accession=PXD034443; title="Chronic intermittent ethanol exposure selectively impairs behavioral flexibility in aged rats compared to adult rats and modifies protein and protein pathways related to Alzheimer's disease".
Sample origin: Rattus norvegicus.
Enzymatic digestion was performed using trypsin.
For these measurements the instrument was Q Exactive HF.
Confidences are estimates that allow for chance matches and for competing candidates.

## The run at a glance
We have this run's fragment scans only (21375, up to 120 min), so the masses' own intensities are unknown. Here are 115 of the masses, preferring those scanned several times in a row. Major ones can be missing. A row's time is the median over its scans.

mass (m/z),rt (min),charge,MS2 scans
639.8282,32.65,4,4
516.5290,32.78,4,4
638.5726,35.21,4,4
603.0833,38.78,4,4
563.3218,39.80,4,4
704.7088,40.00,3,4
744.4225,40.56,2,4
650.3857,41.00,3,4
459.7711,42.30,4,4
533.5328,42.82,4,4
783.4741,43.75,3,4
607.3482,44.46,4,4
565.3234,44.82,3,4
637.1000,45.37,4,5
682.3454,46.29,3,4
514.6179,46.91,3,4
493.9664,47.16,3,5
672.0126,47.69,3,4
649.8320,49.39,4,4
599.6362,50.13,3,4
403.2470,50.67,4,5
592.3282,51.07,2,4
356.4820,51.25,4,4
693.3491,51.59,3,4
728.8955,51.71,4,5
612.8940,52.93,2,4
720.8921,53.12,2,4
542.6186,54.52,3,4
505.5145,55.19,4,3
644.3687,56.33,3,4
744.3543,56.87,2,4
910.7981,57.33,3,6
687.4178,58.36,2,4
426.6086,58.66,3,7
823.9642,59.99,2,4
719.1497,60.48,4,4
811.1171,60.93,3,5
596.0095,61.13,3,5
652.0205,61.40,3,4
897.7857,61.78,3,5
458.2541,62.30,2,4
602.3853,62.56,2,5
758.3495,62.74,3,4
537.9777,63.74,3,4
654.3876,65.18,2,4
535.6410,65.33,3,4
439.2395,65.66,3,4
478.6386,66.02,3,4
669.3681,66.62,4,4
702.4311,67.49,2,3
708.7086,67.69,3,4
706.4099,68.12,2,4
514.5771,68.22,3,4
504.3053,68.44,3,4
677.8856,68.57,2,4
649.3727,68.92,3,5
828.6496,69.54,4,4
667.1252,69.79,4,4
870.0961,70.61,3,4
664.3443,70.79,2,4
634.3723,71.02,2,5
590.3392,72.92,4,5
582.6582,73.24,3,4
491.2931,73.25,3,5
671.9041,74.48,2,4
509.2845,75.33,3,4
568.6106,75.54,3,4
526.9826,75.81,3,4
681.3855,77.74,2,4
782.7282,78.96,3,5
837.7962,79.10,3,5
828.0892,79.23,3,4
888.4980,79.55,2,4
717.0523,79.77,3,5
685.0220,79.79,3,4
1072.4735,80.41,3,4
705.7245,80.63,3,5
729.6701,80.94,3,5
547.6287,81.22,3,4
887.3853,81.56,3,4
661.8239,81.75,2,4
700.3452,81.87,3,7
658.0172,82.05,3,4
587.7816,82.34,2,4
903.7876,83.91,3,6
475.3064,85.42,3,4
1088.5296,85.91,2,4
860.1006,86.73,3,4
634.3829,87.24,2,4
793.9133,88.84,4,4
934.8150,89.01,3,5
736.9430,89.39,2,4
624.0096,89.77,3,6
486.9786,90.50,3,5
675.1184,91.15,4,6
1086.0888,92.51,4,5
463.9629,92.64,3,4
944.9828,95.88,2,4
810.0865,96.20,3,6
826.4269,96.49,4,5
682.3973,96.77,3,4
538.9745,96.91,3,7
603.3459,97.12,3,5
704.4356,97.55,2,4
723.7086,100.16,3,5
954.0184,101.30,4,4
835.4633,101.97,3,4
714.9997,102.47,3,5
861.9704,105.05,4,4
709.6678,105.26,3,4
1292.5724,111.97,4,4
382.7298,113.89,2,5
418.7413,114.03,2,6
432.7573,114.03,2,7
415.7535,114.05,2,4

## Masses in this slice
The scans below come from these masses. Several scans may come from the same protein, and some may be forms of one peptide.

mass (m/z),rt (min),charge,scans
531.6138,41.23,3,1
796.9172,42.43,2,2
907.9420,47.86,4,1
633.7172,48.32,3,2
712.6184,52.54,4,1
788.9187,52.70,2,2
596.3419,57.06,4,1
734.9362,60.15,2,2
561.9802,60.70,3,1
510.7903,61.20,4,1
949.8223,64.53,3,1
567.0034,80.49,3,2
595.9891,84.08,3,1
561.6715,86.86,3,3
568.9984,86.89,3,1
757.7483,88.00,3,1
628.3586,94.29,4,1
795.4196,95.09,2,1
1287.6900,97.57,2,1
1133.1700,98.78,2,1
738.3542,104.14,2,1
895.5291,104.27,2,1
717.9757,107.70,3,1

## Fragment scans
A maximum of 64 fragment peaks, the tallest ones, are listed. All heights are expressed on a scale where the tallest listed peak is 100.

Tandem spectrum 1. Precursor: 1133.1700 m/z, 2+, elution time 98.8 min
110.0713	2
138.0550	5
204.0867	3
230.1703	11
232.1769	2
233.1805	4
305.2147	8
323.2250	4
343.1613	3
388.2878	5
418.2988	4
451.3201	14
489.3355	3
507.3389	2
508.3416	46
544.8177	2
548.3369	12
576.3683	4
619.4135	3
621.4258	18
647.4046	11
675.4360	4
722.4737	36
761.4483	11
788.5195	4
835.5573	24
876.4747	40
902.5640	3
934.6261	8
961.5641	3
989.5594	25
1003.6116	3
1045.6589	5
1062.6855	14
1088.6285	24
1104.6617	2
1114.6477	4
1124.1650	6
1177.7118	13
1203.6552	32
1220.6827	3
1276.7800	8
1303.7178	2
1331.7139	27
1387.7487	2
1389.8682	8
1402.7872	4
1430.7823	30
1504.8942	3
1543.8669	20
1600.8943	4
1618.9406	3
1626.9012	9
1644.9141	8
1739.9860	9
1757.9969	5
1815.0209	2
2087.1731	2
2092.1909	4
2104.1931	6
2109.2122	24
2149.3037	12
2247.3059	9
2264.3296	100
Shortlist:
  DK(+304.21)VNDIVDQVITIGK(+304.21) [high]
Peak assignments:
m/z 305.2147: tag ion
m/z 343.1613: int(NDI)
m/z 451.3201: y1
m/z 508.3416: y2
m/z 544.8177: b7 2+
m/z 548.3369: b2
m/z 619.4135: a3
m/z 621.4258: y3
m/z 647.4046: b3
m/z 722.4737: y4
m/z 761.4483: b4
m/z 835.5573: y5
m/z 876.4747: b5
m/z 934.6261: y6
m/z 961.5641: a6
m/z 989.5594: b6
m/z 1045.6589: y7-NH3
m/z 1062.6855: y7
m/z 1088.6285: b7
m/z 1124.1650: precursor-H2O 2+
m/z 1177.7118: y8
m/z 1203.6552: b8
m/z 1276.7800: y9
m/z 1303.7178: a9
m/z 1331.7139: b9
m/z 1389.8682: y10
m/z 1402.7872: a10
m/z 1430.7823: b10
m/z 1504.8942: y11
m/z 1543.8669: b11
m/z 1618.9406: y12
m/z 1626.9012: b12-H2O
m/z 1644.9141: b12
m/z 1739.9860: b13-H2O
m/z 1757.9969: b13
m/z 1815.0209: b14

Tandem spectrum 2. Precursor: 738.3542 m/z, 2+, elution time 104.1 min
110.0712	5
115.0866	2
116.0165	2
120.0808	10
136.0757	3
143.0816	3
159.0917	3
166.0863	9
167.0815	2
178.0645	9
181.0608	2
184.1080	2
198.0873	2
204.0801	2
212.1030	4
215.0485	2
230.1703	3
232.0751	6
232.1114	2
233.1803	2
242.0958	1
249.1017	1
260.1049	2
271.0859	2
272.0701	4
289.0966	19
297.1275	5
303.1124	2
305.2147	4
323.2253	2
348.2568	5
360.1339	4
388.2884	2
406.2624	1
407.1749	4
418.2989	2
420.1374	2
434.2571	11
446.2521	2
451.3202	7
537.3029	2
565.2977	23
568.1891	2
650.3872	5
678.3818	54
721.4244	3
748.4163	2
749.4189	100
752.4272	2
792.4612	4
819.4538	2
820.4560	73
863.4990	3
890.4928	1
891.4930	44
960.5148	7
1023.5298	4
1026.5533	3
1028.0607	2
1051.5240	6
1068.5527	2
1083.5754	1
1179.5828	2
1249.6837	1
Shortlist:
  (+304.21)-EMLAAAC(+57.02)QMF [very high]
Peak assignments:
m/z 115.0866: int(AA-CO)
m/z 120.0808: immonium F
m/z 143.0816: int(AA)
m/z 166.0863: y1
m/z 204.0801: int(AC(+57.02)-CO)
m/z 232.0751: int(AC(+57.02))
m/z 232.1114: int(QM-CO)
m/z 260.1049: int(QM)
m/z 289.0966: int(C(+57.02)Q)
m/z 297.1275: y2
m/z 303.1124: int(AAC(+57.02))
m/z 305.2147: tag ion
m/z 360.1339: int(AC(+57.02)Q)
m/z 406.2624: a1
m/z 407.1749: y3-H2O
m/z 420.1374: int(C(+57.02)QM)
m/z 434.2571: b1
m/z 537.3029: a2
m/z 565.2977: b2
m/z 568.1891: y4-NH3
m/z 650.3872: a3
m/z 678.3818: b3
m/z 721.4244: a4
m/z 749.4189: b4
m/z 792.4612: a5
m/z 820.4560: b5
m/z 863.4990: a6
m/z 891.4930: b6
m/z 1023.5298: a7
m/z 1051.5240: b7
m/z 1179.5828: b8

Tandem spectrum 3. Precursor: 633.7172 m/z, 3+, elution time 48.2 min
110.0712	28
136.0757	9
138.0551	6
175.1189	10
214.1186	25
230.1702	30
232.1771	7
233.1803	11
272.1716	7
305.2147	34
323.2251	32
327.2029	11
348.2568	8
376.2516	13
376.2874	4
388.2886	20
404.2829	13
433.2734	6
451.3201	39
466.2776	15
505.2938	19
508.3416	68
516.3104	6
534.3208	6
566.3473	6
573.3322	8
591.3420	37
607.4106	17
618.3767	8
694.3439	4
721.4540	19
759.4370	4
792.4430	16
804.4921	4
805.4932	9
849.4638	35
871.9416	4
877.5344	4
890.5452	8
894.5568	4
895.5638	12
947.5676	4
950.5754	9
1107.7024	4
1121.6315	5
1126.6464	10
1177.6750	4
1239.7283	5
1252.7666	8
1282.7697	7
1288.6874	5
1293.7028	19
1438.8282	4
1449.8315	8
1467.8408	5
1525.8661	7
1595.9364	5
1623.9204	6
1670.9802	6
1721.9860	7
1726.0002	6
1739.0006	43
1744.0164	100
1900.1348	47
Shortlist:
  (+304.21)-AEIK(+304.21)GPEDK(+304.21) [very high]
Peak assignments:
m/z 305.2147: tag ion
m/z 348.2568: a1
m/z 376.2516: b1
m/z 451.3201: y1
m/z 505.2938: b2
m/z 566.3473: y2
m/z 618.3767: b3
m/z 792.4430: y4
m/z 849.4638: y5
m/z 1107.7024: b5

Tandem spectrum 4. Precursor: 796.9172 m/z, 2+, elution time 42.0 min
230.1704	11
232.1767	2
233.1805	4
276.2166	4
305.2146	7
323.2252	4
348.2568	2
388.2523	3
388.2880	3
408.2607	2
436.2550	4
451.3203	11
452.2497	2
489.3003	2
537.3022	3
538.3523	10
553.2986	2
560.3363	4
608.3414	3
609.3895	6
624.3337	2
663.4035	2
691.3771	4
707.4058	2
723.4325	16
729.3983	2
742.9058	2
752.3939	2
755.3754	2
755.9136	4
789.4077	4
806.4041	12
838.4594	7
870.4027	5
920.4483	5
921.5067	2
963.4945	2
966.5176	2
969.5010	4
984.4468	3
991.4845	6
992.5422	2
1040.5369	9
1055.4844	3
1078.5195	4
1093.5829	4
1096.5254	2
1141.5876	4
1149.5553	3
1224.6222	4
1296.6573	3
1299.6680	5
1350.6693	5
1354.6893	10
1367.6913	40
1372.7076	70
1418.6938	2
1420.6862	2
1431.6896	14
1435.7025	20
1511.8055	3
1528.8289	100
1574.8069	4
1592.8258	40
Shortlist:
  (+304.21)-M(+15.99)TAMDNASK(+304.21) [very high]
Peak assignments:
m/z 305.2146: tag ion
m/z 451.3203: y1
m/z 452.2497: b1
m/z 489.3003: b2-CH4SO
m/z 538.3523: y2
m/z 553.2986: b2
m/z 560.3363: b3-CH4SO
m/z 609.3895: y3
m/z 624.3337: b3
m/z 691.3771: b4-CH4SO
m/z 723.4325: y4
m/z 755.3754: b4
m/z 806.4041: b5-CH4SO
m/z 838.4594: y5
m/z 870.4027: b5
m/z 920.4483: b6-CH4SO
m/z 969.5010: y6
m/z 984.4468: b6
m/z 991.4845: b7-CH4SO
m/z 1040.5369: y7
m/z 1055.4844: b7
m/z 1078.5195: b8-CH4SO
m/z 1141.5876: y8
m/z 1592.8258: precursor

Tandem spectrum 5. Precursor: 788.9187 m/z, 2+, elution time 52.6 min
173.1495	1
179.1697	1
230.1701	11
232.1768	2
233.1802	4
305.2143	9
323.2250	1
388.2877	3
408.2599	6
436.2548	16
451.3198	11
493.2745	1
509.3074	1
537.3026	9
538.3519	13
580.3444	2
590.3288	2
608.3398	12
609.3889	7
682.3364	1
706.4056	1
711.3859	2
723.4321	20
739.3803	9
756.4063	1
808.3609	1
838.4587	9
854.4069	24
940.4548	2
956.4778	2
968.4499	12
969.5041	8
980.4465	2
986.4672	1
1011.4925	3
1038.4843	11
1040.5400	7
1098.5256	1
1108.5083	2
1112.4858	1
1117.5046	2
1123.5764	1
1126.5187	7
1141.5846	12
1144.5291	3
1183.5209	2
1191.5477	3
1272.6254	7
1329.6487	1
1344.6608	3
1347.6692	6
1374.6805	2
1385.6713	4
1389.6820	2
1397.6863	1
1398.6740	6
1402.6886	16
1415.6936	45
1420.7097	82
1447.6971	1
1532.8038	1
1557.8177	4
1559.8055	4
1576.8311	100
Against scan 4, the neutral mass is about 16.00 Da lighter. Recurring here: scan 4's y1, y2, y3, y4, y5, y6, y7 and y8. Moved by the same mass: scan 4's b1 to 436.2548, b2 to 537.3026, b3 to 608.3398, b4 to 739.3803, b5 to 854.4069.
Shortlist:
  (+304.21)-MTAMDNASK(+304.21) [very high]
Peak assignments:
m/z 305.2143: tag ion
m/z 408.2599: a1
m/z 436.2548: b1
m/z 451.3198: y1
m/z 509.3074: a2
m/z 537.3026: b2
m/z 538.3519: y2
m/z 580.3444: a3
m/z 590.3288: b3-H2O
m/z 608.3398: b3
m/z 609.3889: y3
m/z 706.4056: y4-NH3
m/z 711.3859: a4
m/z 723.4321: y4
m/z 739.3803: b4
m/z 838.4587: y5
m/z 854.4069: b5
m/z 940.4548: a6
m/z 968.4499: b6
m/z 969.5041: y6
m/z 1040.5400: y7
m/z 1098.5256: a8
m/z 1108.5083: b8-H2O
m/z 1123.5764: y8-H2O
m/z 1126.5187: b8
m/z 1141.5846: y8
m/z 1576.8311: precursor

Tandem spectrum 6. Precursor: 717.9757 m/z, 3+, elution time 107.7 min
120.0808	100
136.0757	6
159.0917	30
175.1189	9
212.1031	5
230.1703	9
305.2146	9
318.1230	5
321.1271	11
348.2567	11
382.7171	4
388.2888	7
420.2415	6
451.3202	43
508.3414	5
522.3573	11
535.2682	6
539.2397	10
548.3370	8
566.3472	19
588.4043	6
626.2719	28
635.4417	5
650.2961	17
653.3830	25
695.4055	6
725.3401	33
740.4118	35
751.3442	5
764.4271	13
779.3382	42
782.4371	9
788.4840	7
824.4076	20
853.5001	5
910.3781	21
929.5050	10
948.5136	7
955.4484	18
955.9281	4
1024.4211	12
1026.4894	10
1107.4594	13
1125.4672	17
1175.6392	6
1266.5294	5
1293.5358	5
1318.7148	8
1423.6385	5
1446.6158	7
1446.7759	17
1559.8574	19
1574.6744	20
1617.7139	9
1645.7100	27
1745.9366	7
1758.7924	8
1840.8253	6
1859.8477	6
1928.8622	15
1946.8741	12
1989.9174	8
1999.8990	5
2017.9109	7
Shortlist:
  (+42.01)-MFFTC(+57.02)GPNEAMVVSGFC(+57.02)R [very high]
Peak assignments:
m/z 120.0808: immonium F
m/z 175.1189: y1
m/z 318.1230: y2-NH3
m/z 321.1271: b2
m/z 539.2397: y4
m/z 626.2719: y5
m/z 725.3401: y6
m/z 824.4076: y7
m/z 955.4484: y8
m/z 1026.4894: y9
m/z 1423.6385: y13

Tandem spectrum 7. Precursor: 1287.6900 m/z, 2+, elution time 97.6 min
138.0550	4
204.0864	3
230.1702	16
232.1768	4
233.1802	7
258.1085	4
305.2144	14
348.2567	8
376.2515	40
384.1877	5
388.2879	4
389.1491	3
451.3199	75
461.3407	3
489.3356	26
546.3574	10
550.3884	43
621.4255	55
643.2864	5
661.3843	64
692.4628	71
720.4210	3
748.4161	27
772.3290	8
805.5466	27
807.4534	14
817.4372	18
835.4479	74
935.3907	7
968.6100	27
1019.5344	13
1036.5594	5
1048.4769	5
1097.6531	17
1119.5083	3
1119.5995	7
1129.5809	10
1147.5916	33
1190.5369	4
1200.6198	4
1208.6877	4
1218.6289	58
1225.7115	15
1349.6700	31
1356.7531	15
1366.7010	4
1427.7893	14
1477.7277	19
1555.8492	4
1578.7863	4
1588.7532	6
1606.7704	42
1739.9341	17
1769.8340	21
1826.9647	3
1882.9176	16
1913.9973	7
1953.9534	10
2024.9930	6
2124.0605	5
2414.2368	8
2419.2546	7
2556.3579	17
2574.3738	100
Shortlist:
  (+304.21)-ALGDSSPSQAMQEYIAAVK(+304.21) [very high]
Peak assignments:
m/z 258.1085: int(QE)
m/z 305.2144: tag ion
m/z 348.2567: a1
m/z 376.2515: b1
m/z 384.1877: int(PSQA)
m/z 389.1491: int(MQE)
m/z 451.3199: y1
m/z 461.3407: a2
m/z 489.3356: b2
m/z 546.3574: b3
m/z 550.3884: y2
m/z 621.4255: y3
m/z 643.2864: int(PSQAMQ)
m/z 661.3843: b4
m/z 692.4628: y4
m/z 720.4210: a5
m/z 748.4161: b5
m/z 805.5466: y5
m/z 807.4534: a6
m/z 817.4372: b6-H2O
m/z 835.4479: b6
m/z 968.6100: y6
m/z 1019.5344: b8
m/z 1097.6531: y7
m/z 1119.5995: a9
m/z 1129.5809: b9-H2O
m/z 1147.5916: b9
m/z 1200.6198: b10-H2O
m/z 1208.6877: y8-NH3
m/z 1218.6289: b10
m/z 1225.7115: y8
m/z 1349.6700: b11
m/z 1356.7531: y9
m/z 1427.7893: y10
m/z 1477.7277: b12
m/z 1555.8492: y11
m/z 1588.7532: b13-H2O
m/z 1606.7704: b13
m/z 1739.9341: y13
m/z 1769.8340: b14
m/z 1826.9647: y14
m/z 1882.9176: b15
m/z 1913.9973: y15
m/z 1953.9534: b16
m/z 2024.9930: b17
m/z 2124.0605: b18
m/z 2574.3738: precursor

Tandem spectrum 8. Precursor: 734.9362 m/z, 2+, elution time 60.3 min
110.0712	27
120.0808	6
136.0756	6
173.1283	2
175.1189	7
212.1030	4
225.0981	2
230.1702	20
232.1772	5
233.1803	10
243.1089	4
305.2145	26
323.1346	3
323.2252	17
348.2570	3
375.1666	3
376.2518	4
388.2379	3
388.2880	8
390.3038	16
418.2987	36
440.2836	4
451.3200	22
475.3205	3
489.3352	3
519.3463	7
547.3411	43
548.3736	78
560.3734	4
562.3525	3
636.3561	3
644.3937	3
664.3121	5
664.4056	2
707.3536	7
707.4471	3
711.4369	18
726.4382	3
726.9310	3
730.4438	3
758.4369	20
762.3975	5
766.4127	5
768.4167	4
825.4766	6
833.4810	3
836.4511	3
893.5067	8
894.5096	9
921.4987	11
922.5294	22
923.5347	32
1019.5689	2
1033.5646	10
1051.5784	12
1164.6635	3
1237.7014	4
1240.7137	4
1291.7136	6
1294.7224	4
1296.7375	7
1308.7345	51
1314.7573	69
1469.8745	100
Shortlist:
  (+304.21)-IEPNYPK(+304.21) [very high]
Peak assignments:
m/z 136.0756: immonium Y
m/z 305.2145: tag ion
m/z 375.1666: int(PNY)
m/z 390.3038: a1
m/z 418.2987: b1
m/z 451.3200: y1
m/z 519.3463: a2
m/z 547.3411: b2
m/z 548.3736: y2
m/z 644.3937: b3
m/z 711.4369: y3
m/z 730.4438: a4
m/z 758.4369: b4
m/z 825.4766: y4
m/z 893.5067: a5
m/z 921.4987: b5
m/z 922.5294: y5
m/z 1033.5646: y6-H2O
m/z 1051.5784: y6

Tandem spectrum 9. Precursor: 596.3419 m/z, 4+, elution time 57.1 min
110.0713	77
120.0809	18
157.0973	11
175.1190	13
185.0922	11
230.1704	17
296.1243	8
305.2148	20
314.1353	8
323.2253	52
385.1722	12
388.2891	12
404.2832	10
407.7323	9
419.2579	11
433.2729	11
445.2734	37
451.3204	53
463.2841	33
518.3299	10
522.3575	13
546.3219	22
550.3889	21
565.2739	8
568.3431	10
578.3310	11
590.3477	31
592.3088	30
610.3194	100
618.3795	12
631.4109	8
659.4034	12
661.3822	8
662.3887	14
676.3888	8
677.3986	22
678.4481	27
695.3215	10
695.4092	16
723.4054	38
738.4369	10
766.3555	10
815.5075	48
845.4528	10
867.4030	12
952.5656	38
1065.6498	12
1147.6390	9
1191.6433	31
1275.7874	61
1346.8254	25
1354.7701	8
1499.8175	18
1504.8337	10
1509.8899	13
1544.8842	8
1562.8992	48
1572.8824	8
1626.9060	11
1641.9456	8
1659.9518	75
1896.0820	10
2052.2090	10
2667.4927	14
Shortlist:
  (+304.21)-GTM(+15.99)IPSEAPLLHHQVK(+304.21) [very high]
Peak assignments:
m/z 110.0713: immonium H
m/z 157.0973: int(PS-CO)
m/z 185.0922: int(PS)
m/z 296.1243: int(PSE-H2O)
m/z 305.2148: tag ion
m/z 314.1353: int(PSE)
m/z 385.1722: int(PSEA)
m/z 445.2734: b2-H2O
m/z 451.3204: y1
m/z 463.2841: b2
m/z 546.3219: b3-CH4SO
m/z 550.3889: y2
m/z 592.3088: b3-H2O
m/z 610.3194: b3
m/z 659.4034: b4-CH4SO
m/z 678.4481: y3
m/z 695.4092: a4
m/z 723.4054: b4
m/z 738.4369: y10 2+
m/z 815.5075: y4
m/z 952.5656: y5
m/z 1065.6498: y6
m/z 1275.7874: y8
m/z 1346.8254: y9
m/z 1544.8842: y11-H2O
m/z 1562.8992: y11
m/z 1641.9456: y12-H2O
m/z 1659.9518: y12

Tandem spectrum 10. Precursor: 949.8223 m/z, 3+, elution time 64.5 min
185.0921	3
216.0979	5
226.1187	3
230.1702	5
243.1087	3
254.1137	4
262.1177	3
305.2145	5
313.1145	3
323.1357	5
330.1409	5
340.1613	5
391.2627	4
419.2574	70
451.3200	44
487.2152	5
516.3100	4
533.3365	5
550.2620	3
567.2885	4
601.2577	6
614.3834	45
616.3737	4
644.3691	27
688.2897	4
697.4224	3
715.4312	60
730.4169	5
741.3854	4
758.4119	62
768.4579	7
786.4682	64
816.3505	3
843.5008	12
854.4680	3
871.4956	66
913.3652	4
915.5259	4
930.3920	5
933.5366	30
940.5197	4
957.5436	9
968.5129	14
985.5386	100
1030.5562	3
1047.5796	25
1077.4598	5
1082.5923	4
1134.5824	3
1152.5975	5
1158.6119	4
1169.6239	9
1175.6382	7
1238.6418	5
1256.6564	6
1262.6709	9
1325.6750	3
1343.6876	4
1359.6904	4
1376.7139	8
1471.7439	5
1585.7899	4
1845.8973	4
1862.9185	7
Shortlist:
  (+304.21)-NPQNINPSSSQNSQNFATYK(+304.21) [very high]
Peak assignments:
m/z 185.0921: int(PS)
m/z 216.0979: int(SQ)
m/z 226.1187: int(PQ)
m/z 243.1087: int(QN)
m/z 262.1177: int(NF)
m/z 305.2145: tag ion
m/z 330.1409: int(SQN)
m/z 340.1613: int(PQN)
m/z 391.2627: a1
m/z 419.2574: b1
m/z 451.3200: y1
m/z 487.2152: int(PSSSQ)
m/z 516.3100: b2
m/z 567.2885: int(PQNIN)
m/z 601.2577: int(PSSSQN)
m/z 614.3834: y2
m/z 616.3737: a3
m/z 644.3691: b3
m/z 697.4224: y3-H2O
m/z 715.4312: y3
m/z 730.4169: a4
m/z 741.3854: b4-NH3
m/z 758.4119: b4
m/z 768.4579: y4-H2O
m/z 786.4682: y4
m/z 843.5008: a5
m/z 854.4680: b5-NH3
m/z 871.4956: b5
m/z 915.5259: y5-H2O
m/z 933.5366: y5
m/z 957.5436: a6
m/z 968.5129: b6-NH3
m/z 985.5386: b6
m/z 1030.5562: y6-NH3
m/z 1047.5796: y6
m/z 1082.5923: b7
m/z 1152.5975: b8-NH3
m/z 1158.6119: y7-NH3
m/z 1169.6239: b8
m/z 1175.6382: y7
m/z 1238.6418: b9-H2O
m/z 1256.6564: b9
m/z 1262.6709: y8
m/z 1325.6750: b10-H2O
m/z 1343.6876: b10
m/z 1359.6904: y9-NH3
m/z 1376.7139: y9
m/z 1471.7439: b11
m/z 1585.7899: b12
m/z 1845.8973: y14-NH3
m/z 1862.9185: y14

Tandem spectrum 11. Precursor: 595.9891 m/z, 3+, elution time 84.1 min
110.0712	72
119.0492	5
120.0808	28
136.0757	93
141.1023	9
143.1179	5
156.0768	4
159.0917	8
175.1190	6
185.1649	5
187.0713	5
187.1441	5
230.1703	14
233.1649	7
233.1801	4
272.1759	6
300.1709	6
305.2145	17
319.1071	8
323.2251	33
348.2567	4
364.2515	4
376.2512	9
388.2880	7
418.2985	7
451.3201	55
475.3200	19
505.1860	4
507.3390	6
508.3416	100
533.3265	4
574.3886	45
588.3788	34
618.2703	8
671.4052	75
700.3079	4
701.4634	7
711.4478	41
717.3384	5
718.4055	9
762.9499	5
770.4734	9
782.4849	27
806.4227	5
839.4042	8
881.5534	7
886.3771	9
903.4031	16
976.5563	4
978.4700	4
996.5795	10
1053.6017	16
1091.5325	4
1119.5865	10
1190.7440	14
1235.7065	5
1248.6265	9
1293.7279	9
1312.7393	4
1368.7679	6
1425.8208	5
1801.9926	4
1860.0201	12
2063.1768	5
Shortlist:
  IWNGM(+15.99)VGELVYGK(+304.21) [very high]
Peak assignments:
m/z 136.0757: immonium Y
m/z 159.0917: immonium W
m/z 272.1759: a2
m/z 300.1709: b2
m/z 305.2145: tag ion
m/z 319.1071: int(NGM(+15.99))
m/z 451.3201: y1
m/z 505.1860: int(WNGM(+15.99))
m/z 508.3416: y2
m/z 618.2703: b5
m/z 671.4052: y3
m/z 700.3079: b6-NH3
m/z 717.3384: b6
m/z 770.4734: y4
m/z 839.4042: b8-CH4SO
m/z 886.3771: b8-NH3
m/z 903.4031: b8

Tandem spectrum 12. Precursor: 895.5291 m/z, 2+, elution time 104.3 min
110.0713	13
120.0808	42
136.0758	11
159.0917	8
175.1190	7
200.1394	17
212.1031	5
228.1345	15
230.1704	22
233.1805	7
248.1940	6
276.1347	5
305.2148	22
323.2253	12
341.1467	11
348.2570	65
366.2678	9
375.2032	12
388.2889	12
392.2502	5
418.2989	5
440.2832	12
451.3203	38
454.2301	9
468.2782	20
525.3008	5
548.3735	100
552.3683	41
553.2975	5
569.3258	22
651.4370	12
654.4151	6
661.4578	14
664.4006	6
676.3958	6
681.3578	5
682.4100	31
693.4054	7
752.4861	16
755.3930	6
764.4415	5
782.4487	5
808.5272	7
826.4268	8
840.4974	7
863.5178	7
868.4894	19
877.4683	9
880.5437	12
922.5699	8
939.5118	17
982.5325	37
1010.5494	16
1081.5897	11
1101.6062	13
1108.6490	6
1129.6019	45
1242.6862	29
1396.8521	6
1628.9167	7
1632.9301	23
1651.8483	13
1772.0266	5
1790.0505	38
Shortlist:
  (+304.21)-YTLWNFLPK(+304.21) [very high]
Peak assignments:
m/z 120.0808: immonium F
m/z 136.0758: immonium Y
m/z 159.0917: immonium W
m/z 305.2148: tag ion
m/z 375.2032: int(NFL)
m/z 440.2832: a1
m/z 451.3203: y1
m/z 468.2782: b1
m/z 548.3735: y2
m/z 569.3258: b2
m/z 654.4151: a3
m/z 661.4578: y3
m/z 664.4006: b3-H2O
m/z 682.4100: b3
m/z 808.5272: y4
m/z 840.4974: a4
m/z 868.4894: b4
m/z 922.5699: y5
m/z 982.5325: b5
m/z 1101.6062: a6
m/z 1108.6490: y6
m/z 1129.6019: b6
m/z 1242.6862: b7
m/z 1790.0505: precursor

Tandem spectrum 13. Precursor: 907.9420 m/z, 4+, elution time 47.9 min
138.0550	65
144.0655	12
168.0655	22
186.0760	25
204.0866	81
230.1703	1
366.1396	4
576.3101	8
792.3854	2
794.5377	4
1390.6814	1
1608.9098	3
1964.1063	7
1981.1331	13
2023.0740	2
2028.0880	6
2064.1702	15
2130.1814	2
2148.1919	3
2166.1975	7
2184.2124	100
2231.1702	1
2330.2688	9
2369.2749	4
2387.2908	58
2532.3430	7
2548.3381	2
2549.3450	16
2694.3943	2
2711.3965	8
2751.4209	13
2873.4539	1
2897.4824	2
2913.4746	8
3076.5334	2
Shortlist:
  (+304.21)-GK(+304.21)PAN(+1647.61)ITDSLSNR [high]
Peak assignments:
m/z 138.0550: ox HexNAc fragment
m/z 144.0655: ox HexNAc fragment
m/z 168.0655: ox HexNAc-2H2O
m/z 186.0760: ox HexNAc-H2O
m/z 204.0866: ox HexNAc
m/z 366.1396: ox HexHexNAc
m/z 576.3101: y5
m/z 792.3854: y7
m/z 794.5377: b2
m/z 1981.1331: Y0
m/z 2184.2124: Y1
m/z 2330.2688: Y1+Fuc
m/z 2387.2908: Y2
m/z 2549.3450: Y3
m/z 2711.3965: Y4
m/z 2873.4539: Y5

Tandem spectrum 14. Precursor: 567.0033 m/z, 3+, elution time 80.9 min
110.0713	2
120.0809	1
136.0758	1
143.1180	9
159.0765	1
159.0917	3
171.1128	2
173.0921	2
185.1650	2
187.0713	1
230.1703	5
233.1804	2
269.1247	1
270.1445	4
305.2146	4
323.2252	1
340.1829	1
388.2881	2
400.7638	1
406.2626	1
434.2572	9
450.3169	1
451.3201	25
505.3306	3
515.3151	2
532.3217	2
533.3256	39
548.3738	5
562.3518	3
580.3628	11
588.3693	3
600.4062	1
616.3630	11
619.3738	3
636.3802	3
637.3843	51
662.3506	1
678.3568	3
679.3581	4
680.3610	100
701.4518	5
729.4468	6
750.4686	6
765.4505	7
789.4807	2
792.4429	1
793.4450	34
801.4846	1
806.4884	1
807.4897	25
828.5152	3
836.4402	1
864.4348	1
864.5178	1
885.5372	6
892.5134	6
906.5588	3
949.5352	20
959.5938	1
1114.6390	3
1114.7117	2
Shortlist:
  (+304.21)-EVM(+15.99)IVGIGEK(+304.21) [very high]
Peak assignments:
m/z 143.1180: int(GI-CO)
m/z 159.0765: int(GE-CO)
m/z 171.1128: int(GI)
m/z 187.0713: int(GE)
m/z 305.2146: tag ion
m/z 406.2626: a1
m/z 434.2572: b1
m/z 451.3201: y1
m/z 505.3306: a2
m/z 515.3151: b2-H2O
m/z 533.3256: b2
m/z 562.3518: y2-H2O
m/z 580.3628: y2
m/z 616.3630: b3-CH4SO
m/z 619.3738: y3-H2O
m/z 637.3843: y3
m/z 662.3506: b3-H2O
m/z 680.3610: b3
m/z 729.4468: b4-CH4SO
m/z 750.4686: y4
m/z 765.4505: a4
m/z 789.4807: y5-H2O
m/z 793.4450: b4
m/z 807.4897: y5
m/z 828.5152: b5-CH4SO
m/z 864.5178: a5
m/z 885.5372: b6-CH4SO
m/z 892.5134: b5
m/z 906.5588: y6
m/z 949.5352: b6

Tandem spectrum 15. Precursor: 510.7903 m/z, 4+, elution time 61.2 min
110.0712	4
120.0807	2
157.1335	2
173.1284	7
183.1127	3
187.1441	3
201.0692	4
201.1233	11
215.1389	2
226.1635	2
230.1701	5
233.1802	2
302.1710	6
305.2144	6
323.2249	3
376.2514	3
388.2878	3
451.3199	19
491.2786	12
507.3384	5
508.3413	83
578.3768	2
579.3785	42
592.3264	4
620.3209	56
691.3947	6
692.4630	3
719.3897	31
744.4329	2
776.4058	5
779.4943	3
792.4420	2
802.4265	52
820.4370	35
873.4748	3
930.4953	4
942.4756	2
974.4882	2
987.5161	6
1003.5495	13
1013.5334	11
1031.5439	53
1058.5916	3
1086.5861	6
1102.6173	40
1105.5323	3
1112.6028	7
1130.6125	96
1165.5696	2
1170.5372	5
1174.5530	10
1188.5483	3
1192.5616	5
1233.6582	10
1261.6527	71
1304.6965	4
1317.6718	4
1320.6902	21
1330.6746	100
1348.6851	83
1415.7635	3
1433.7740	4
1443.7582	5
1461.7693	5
Shortlist:
  (+304.21)-RPGEEGTVMSLAGK(+304.21) [very high]
Peak assignments:
m/z 173.1284: int(TV-CO)
m/z 183.1127: int(TV-H2O)
m/z 201.1233: int(TV)
m/z 226.1635: y1 2+
m/z 305.2144: tag ion
m/z 451.3199: y1
m/z 508.3413: y2
m/z 579.3785: y3
m/z 692.4630: y4
m/z 744.4329: b4
m/z 779.4943: y5
m/z 873.4748: b5
m/z 930.4953: b6
m/z 1003.5495: a7
m/z 1013.5334: b7-H2O
m/z 1031.5439: b7
m/z 1102.6173: a8
m/z 1112.6028: b8-H2O
m/z 1130.6125: b8
m/z 1233.6582: a9
m/z 1261.6527: b9
m/z 1320.6902: a10
m/z 1330.6746: b10-H2O
m/z 1348.6851: b10
m/z 1433.7740: a11
m/z 1443.7582: b11-H2O
m/z 1461.7693: b11

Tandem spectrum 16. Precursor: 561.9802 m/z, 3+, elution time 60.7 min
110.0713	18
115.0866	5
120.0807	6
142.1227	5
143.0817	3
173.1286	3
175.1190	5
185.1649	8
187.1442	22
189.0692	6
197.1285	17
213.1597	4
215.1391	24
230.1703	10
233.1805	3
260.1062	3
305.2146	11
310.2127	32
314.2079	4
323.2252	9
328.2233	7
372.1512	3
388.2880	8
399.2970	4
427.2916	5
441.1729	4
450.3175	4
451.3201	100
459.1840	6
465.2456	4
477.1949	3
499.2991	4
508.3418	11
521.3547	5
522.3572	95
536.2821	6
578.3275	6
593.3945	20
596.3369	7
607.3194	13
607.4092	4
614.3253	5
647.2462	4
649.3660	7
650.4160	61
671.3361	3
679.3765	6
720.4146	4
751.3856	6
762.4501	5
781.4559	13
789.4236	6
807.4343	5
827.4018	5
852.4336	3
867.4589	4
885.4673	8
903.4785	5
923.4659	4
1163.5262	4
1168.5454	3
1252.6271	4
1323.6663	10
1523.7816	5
Shortlist:
  ITLVSSGSGTMGAAK(+304.21) [very high]
Peak assignments:
m/z 115.0866: int(AA-CO)
m/z 143.0817: int(AA)
m/z 185.1649: int(LV-CO)
m/z 187.1442: a2
m/z 189.0692: int(MG)
m/z 197.1285: b2-H2O
m/z 213.1597: int(LV)
m/z 215.1391: b2
m/z 260.1062: int(MGA)
m/z 305.2146: tag ion
m/z 310.2127: b3-H2O
m/z 314.2079: int(TLV)
m/z 328.2233: b3
m/z 399.2970: a4
m/z 427.2916: b4
m/z 451.3201: y1
m/z 522.3572: y2
m/z 593.3945: y3
m/z 650.4160: y4
m/z 781.4559: y5
m/z 885.4673: b10-H2O
m/z 903.4785: b10

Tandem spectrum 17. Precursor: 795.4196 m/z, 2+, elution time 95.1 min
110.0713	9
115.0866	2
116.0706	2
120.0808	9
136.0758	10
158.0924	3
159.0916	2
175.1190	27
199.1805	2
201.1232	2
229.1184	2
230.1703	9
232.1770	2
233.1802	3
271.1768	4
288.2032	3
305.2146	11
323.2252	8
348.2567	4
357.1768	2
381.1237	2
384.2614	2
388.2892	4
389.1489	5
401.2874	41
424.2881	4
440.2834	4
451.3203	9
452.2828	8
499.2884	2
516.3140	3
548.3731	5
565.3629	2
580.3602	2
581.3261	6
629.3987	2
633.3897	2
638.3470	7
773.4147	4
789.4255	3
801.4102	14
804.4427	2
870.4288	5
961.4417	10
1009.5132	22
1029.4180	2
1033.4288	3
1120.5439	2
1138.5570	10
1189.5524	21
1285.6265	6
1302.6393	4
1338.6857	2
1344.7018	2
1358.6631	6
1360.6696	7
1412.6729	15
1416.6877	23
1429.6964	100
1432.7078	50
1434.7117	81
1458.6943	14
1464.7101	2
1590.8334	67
Shortlist:
  (+304.21)-FEGYC(+57.02)IDLLR [very high]
Peak assignments:
m/z 120.0808: immonium F
m/z 136.0758: immonium Y
m/z 158.0924: y1-NH3
m/z 175.1190: y1
m/z 271.1768: y2-NH3
m/z 288.2032: y2
m/z 305.2146: tag ion
m/z 381.1237: int(GYC(+57.02))
m/z 384.2614: y3-NH3
m/z 389.1489: int(C(+57.02)ID)
m/z 401.2874: y3
m/z 424.2881: a1
m/z 452.2828: b1
m/z 499.2884: y4-NH3
m/z 516.3140: y4
m/z 581.3261: b2
m/z 629.3987: y5
m/z 638.3470: b3
m/z 773.4147: a4
m/z 789.4255: y6
m/z 801.4102: b4
m/z 961.4417: b5
m/z 1009.5132: y8
m/z 1120.5439: y9-H2O
m/z 1138.5570: y9
m/z 1189.5524: b7
m/z 1302.6393: b8

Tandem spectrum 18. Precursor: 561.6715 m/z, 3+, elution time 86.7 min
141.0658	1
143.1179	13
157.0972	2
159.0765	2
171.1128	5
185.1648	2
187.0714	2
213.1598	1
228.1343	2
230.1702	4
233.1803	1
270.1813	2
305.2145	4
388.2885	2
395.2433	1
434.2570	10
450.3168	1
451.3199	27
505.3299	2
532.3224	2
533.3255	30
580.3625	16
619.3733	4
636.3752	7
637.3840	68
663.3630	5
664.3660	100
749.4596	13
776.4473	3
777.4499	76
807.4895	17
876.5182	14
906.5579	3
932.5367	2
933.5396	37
Relative to scan 14, the neutral mass is about 16.00 Da lighter. Recurring here: that scan's b1, b2, y1, y2, y3, y5 and y6. Moved by the same mass: scan 14's b3 to 664.3660, b4 to 777.4499, b5 to 876.5182, b6 to 933.5396.
Shortlist:
  (+304.21)-EVMIVGIGEK(+304.21) [very high]
Peak assignments:
m/z 143.1179: int(GI-CO)
m/z 157.0972: int(VG)
m/z 159.0765: int(GE-CO)
m/z 171.1128: int(GI)
m/z 185.1648: int(IV-CO)
m/z 187.0714: int(GE)
m/z 213.1598: int(IV)
m/z 228.1343: int(GIG)
m/z 270.1813: int(IVG)
m/z 305.2145: tag ion
m/z 395.2433: y5-H2O 2+
m/z 434.2570: b1
m/z 451.3199: y1
m/z 505.3299: a2
m/z 533.3255: b2
m/z 580.3625: y2
m/z 619.3733: y3-H2O
m/z 636.3752: a3
m/z 637.3840: y3
m/z 664.3660: b3
m/z 749.4596: a4
m/z 777.4499: b4
m/z 807.4895: y5
m/z 876.5182: b5
m/z 906.5579: y6
m/z 933.5396: b6

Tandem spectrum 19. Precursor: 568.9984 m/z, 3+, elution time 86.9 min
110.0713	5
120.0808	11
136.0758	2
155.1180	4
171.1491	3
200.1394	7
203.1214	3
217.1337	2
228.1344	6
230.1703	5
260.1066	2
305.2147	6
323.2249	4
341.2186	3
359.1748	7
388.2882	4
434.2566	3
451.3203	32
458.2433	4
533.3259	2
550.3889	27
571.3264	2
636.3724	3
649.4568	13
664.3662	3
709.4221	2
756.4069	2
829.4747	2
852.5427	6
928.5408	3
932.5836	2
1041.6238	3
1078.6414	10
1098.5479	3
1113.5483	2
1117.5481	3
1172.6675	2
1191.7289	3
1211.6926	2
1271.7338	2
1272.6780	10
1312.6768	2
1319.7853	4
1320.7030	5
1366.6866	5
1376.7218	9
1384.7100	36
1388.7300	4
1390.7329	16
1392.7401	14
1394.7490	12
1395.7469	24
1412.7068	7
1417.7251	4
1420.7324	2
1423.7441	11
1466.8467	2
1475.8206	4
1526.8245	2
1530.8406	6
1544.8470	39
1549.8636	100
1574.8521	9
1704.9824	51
Shortlist:
  (+304.21)-EVMIVGIGEK(+304.21) and a sodium ion in place of a proton (+21.982 Da), position not fixed by the fragments [low]
Peak assignments:
m/z 305.2147: tag ion
m/z 434.2566: b1
m/z 451.3203: y1
m/z 533.3259: b2
m/z 636.3724: y9 2+
m/z 664.3662: b3
m/z 829.4747: y5
m/z 928.5408: y6
m/z 1041.6238: y7
m/z 1172.6675: y8
m/z 1271.7338: y9
m/z 1704.9824: precursor

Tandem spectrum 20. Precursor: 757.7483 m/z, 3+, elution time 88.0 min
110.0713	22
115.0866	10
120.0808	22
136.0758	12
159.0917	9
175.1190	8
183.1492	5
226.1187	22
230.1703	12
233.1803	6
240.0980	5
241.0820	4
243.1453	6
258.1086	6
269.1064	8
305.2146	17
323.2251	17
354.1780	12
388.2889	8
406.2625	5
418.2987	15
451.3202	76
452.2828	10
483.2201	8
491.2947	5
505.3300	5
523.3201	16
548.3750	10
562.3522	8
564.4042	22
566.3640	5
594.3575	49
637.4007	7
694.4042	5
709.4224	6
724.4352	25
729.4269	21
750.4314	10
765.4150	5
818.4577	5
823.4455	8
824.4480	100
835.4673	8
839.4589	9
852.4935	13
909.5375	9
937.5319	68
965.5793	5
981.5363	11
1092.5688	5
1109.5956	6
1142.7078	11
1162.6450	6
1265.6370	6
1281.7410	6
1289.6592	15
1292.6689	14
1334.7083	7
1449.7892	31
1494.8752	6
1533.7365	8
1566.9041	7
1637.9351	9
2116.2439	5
Shortlist:
  (+304.21)-ISGFDLPQQEQC(+57.02)LK(+304.21) [very high]
Peak assignments:
m/z 120.0808: immonium F
m/z 226.1187: int(PQ)
m/z 240.0980: int(QE-H2O)
m/z 258.1086: int(QE)
m/z 305.2146: tag ion
m/z 354.1780: int(PQQ)
m/z 418.2987: b1
m/z 451.3202: y1
m/z 483.2201: int(PQQE)
m/z 505.3300: b2
m/z 562.3522: b3
m/z 564.4042: y2
m/z 709.4224: b4
m/z 724.4352: y3
m/z 824.4480: b5
m/z 835.4673: y4-NH3
m/z 852.4935: y4
m/z 909.5375: a6
m/z 937.5319: b6
m/z 981.5363: y5
m/z 1092.5688: y6-NH3
m/z 1109.5956: y6
m/z 1162.6450: b8
m/z 1334.7083: y8

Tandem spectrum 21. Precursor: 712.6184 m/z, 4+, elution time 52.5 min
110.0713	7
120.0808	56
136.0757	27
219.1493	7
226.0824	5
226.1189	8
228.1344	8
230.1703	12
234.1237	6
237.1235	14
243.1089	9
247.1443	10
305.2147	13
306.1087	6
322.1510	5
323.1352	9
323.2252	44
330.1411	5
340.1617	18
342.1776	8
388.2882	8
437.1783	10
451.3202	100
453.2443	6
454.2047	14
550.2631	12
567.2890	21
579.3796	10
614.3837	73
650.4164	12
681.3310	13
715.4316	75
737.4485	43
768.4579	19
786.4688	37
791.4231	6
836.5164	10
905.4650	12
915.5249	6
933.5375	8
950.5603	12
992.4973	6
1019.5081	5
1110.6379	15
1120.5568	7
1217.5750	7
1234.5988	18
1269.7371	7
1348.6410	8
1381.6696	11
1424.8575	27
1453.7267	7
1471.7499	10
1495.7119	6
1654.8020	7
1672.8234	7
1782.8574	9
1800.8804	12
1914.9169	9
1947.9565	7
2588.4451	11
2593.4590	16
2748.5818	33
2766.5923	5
The same neutral mass as scan 10, at another charge, but 12 min earlier. Shared peaks include that scan's b11, y1, y2, y3, y4 and y5.
Shortlist:
  (+304.21)-NPQNINPSSSQNSQNFATYK(+304.21) [high]
Peak assignments:
m/z 120.0808: immonium F
m/z 136.0757: immonium Y
m/z 226.1189: int(PQ)
m/z 228.1344: int(NI)
m/z 243.1089: int(QN)
m/z 305.2147: tag ion
m/z 330.1411: int(SQN)
m/z 340.1617: int(PQN)
m/z 342.1776: int(NIN)
m/z 451.3202: y1
m/z 453.2443: int(PQNI)
m/z 567.2890: int(PQNIN)
m/z 614.3837: y2
m/z 715.4316: y3
m/z 768.4579: y4-H2O
m/z 786.4688: y4
m/z 915.5249: y5-H2O
m/z 933.5375: y5
m/z 1453.7267: b11-H2O
m/z 1471.7499: b11
m/z 1654.8020: b13-H2O
m/z 1672.8234: b13
m/z 1782.8574: b14-H2O
m/z 1800.8804: b14
m/z 1914.9169: b15

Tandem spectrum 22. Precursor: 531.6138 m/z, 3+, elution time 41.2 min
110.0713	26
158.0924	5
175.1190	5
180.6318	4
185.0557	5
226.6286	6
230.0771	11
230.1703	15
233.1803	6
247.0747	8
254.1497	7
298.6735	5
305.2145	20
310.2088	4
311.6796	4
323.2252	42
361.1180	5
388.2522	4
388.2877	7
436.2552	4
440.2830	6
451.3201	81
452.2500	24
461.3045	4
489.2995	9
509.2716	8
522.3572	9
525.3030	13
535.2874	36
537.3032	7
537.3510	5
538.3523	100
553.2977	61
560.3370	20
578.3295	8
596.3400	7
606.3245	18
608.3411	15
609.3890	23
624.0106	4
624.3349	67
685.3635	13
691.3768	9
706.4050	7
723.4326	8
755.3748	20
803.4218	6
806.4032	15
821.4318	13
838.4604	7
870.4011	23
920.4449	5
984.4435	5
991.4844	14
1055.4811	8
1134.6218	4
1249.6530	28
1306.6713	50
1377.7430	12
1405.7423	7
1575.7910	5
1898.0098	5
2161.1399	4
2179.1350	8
The same neutral mass as scan 4, in a different charge state. The peaks in common include that scan's b5, b6, b7, y1, y2, y3, y4 and y5.
Shortlist:
  (+304.21)-M(+15.99)TAMDNASK(+304.21) [very high]
Peak assignments:
m/z 230.0771: int(DN)
m/z 247.0747: int(MD)
m/z 305.2145: tag ion
m/z 361.1180: int(MDN)
m/z 451.3201: y1
m/z 452.2500: b1
m/z 489.2995: b2-CH4SO
m/z 525.3030: a2
m/z 535.2874: b2-H2O
m/z 538.3523: y2
m/z 553.2977: b2
m/z 560.3370: b3-CH4SO
m/z 596.3400: a3
m/z 606.3245: b3-H2O
m/z 609.3890: y3
m/z 624.3349: b3
m/z 691.3768: b4-CH4SO
m/z 706.4050: y4-NH3
m/z 723.4326: y4
m/z 755.3748: b4
m/z 806.4032: b5-CH4SO
m/z 821.4318: y5-NH3
m/z 838.4604: y5
m/z 870.4011: b5
m/z 920.4449: b6-CH4SO
m/z 984.4435: b6
m/z 991.4844: b7-CH4SO
m/z 1055.4811: b7

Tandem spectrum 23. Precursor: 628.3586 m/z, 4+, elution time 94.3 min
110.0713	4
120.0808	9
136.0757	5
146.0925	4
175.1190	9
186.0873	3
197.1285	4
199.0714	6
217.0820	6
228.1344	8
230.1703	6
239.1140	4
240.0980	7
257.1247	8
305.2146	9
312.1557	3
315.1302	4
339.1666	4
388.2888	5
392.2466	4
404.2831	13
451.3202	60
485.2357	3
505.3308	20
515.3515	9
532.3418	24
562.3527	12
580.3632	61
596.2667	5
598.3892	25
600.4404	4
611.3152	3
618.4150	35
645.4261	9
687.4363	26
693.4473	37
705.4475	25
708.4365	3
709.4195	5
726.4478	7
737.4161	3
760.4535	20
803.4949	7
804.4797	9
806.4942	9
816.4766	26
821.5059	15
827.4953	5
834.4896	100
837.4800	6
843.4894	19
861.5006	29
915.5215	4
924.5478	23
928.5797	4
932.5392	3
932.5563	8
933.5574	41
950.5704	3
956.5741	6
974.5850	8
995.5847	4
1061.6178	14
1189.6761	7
Shortlist:
  (+304.21)-VQLDTIQGELNAPTQFK(+304.21) [very high]
Peak assignments:
m/z 120.0808: immonium F
m/z 305.2146: tag ion
m/z 315.1302: int(QGE)
m/z 404.2831: b1
m/z 451.3202: y1
m/z 532.3418: b2
m/z 598.3892: y2
m/z 645.4261: b3
m/z 708.4365: y3-H2O
m/z 709.4195: y3-NH3
m/z 726.4478: y3
m/z 760.4535: b4
m/z 827.4953: y4
m/z 837.4800: precursor 3+
m/z 843.4894: b5-H2O
m/z 861.5006: b5
m/z 924.5478: y5
m/z 956.5741: b6-H2O
m/z 974.5850: b6
m/z 995.5847: y6
Probable second peptide in the scan: (+304.21)-SLLSEVQQLEK(+304.21) (3+), giving b2 505.3308, y2 580.3632, b3 618.4150, y3 693.4473, b4 705.4475, y4 821.5059, b5 834.4896, b6 933.5574, b7 1061.6178, b8 1189.6761

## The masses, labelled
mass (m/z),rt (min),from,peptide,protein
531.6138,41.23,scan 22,(+304.21)-M(+15.99)TAMDNASK(+304.21),Atp5f1c
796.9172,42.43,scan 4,(+304.21)-M(+15.99)TAMDNASK(+304.21),Atp5f1c
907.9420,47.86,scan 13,(+304.21)-GK(+304.21)PAN(+1647.61)ITDSLSNR,Grik2
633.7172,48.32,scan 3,(+304.21)-AEIK(+304.21)GPEDK(+304.21),Atp5f1c
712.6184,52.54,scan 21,(+304.21)-NPQNINPSSSQNSQNFATYK(+304.21),Gria2
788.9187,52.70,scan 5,(+304.21)-MTAMDNASK(+304.21),Atp5f1c
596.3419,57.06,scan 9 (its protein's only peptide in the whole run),(+304.21)-GTM(+15.99)IPSEAPLLHHQVK(+304.21),Mrpl24 (rests on one peptide)
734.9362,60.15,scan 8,(+304.21)-IEPNYPK(+304.21),Coro2b
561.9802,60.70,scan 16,ITLVSSGSGTMGAAK(+304.21),Flot1
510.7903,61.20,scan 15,(+304.21)-RPGEEGTVMSLAGK(+304.21),Tomm40
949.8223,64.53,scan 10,(+304.21)-NPQNINPSSSQNSQNFATYK(+304.21),Gria2
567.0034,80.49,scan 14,(+304.21)-EVM(+15.99)IVGIGEK(+304.21),Atp5f1c
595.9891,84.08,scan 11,IWNGM(+15.99)VGELVYGK(+304.21),Gria2 (or a close relative)
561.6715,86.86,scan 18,(+304.21)-EVMIVGIGEK(+304.21),Atp5f1c
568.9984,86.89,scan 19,"(+304.21)-EVMIVGIGEK(+304.21), carrying a sodium ion in place of a proton (+21.982 Da) at an undetermined site (only a guess)","Atp5f1c, if the peptide is right"
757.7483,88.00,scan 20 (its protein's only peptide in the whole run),(+304.21)-ISGFDLPQQEQC(+57.02)LK(+304.21),Ifi47 (rests on one peptide)
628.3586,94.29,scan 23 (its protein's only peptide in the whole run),(+304.21)-VQLDTIQGELNAPTQFK(+304.21),Nup54 (rests on one peptide)
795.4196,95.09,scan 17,(+304.21)-FEGYC(+57.02)IDLLR,Grik2
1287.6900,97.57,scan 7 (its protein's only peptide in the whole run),(+304.21)-ALGDSSPSQAMQEYIAAVK(+304.21),Acbd6 (rests on one peptide)
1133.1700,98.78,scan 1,DK(+304.21)VNDIVDQVITIGK(+304.21),Gria2
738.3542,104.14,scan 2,(+304.21)-EMLAAAC(+57.02)QMF,Flot1
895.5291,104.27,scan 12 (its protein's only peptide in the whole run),(+304.21)-YTLWNFLPK(+304.21),Atp11c (rests on one peptide)
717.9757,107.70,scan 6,(+42.01)-MFFTC(+57.02)GPNEAMVVSGFC(+57.02)R,Flot1

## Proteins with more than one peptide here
- Scans 1, 10, 11 and 21: 3 peptides of Glutamate receptor 2 (Gria2, P19491). These scans cover residues 214-228, 480-492 and 851-870 of its 883 residues. 1 of the peptides could also come from a close relative.
- Scans 2, 6 and 16: 3 peptides of Flotillin-1 (Flot1, Q9Z1E1). These scans cover residues 1-18, 79-88 and 378-392 of its 428 residues.
- Scans 3, 4, 5, 14, 18 and 22: 3 peptides of ATP synthase F(1) complex subunit gamma, mitochondrial (Atp5f1c, P35435). These scans cover residues 55-63, 102-111 and 229-237 of its 273 residues. Scan 19 may belong here too.
- Scans 13 and 17: 2 peptides of Glutamate receptor ionotropic, kainate 2 (Grik2, P42260). These scans cover residues 419-431 and 459-468 of its 908 residues.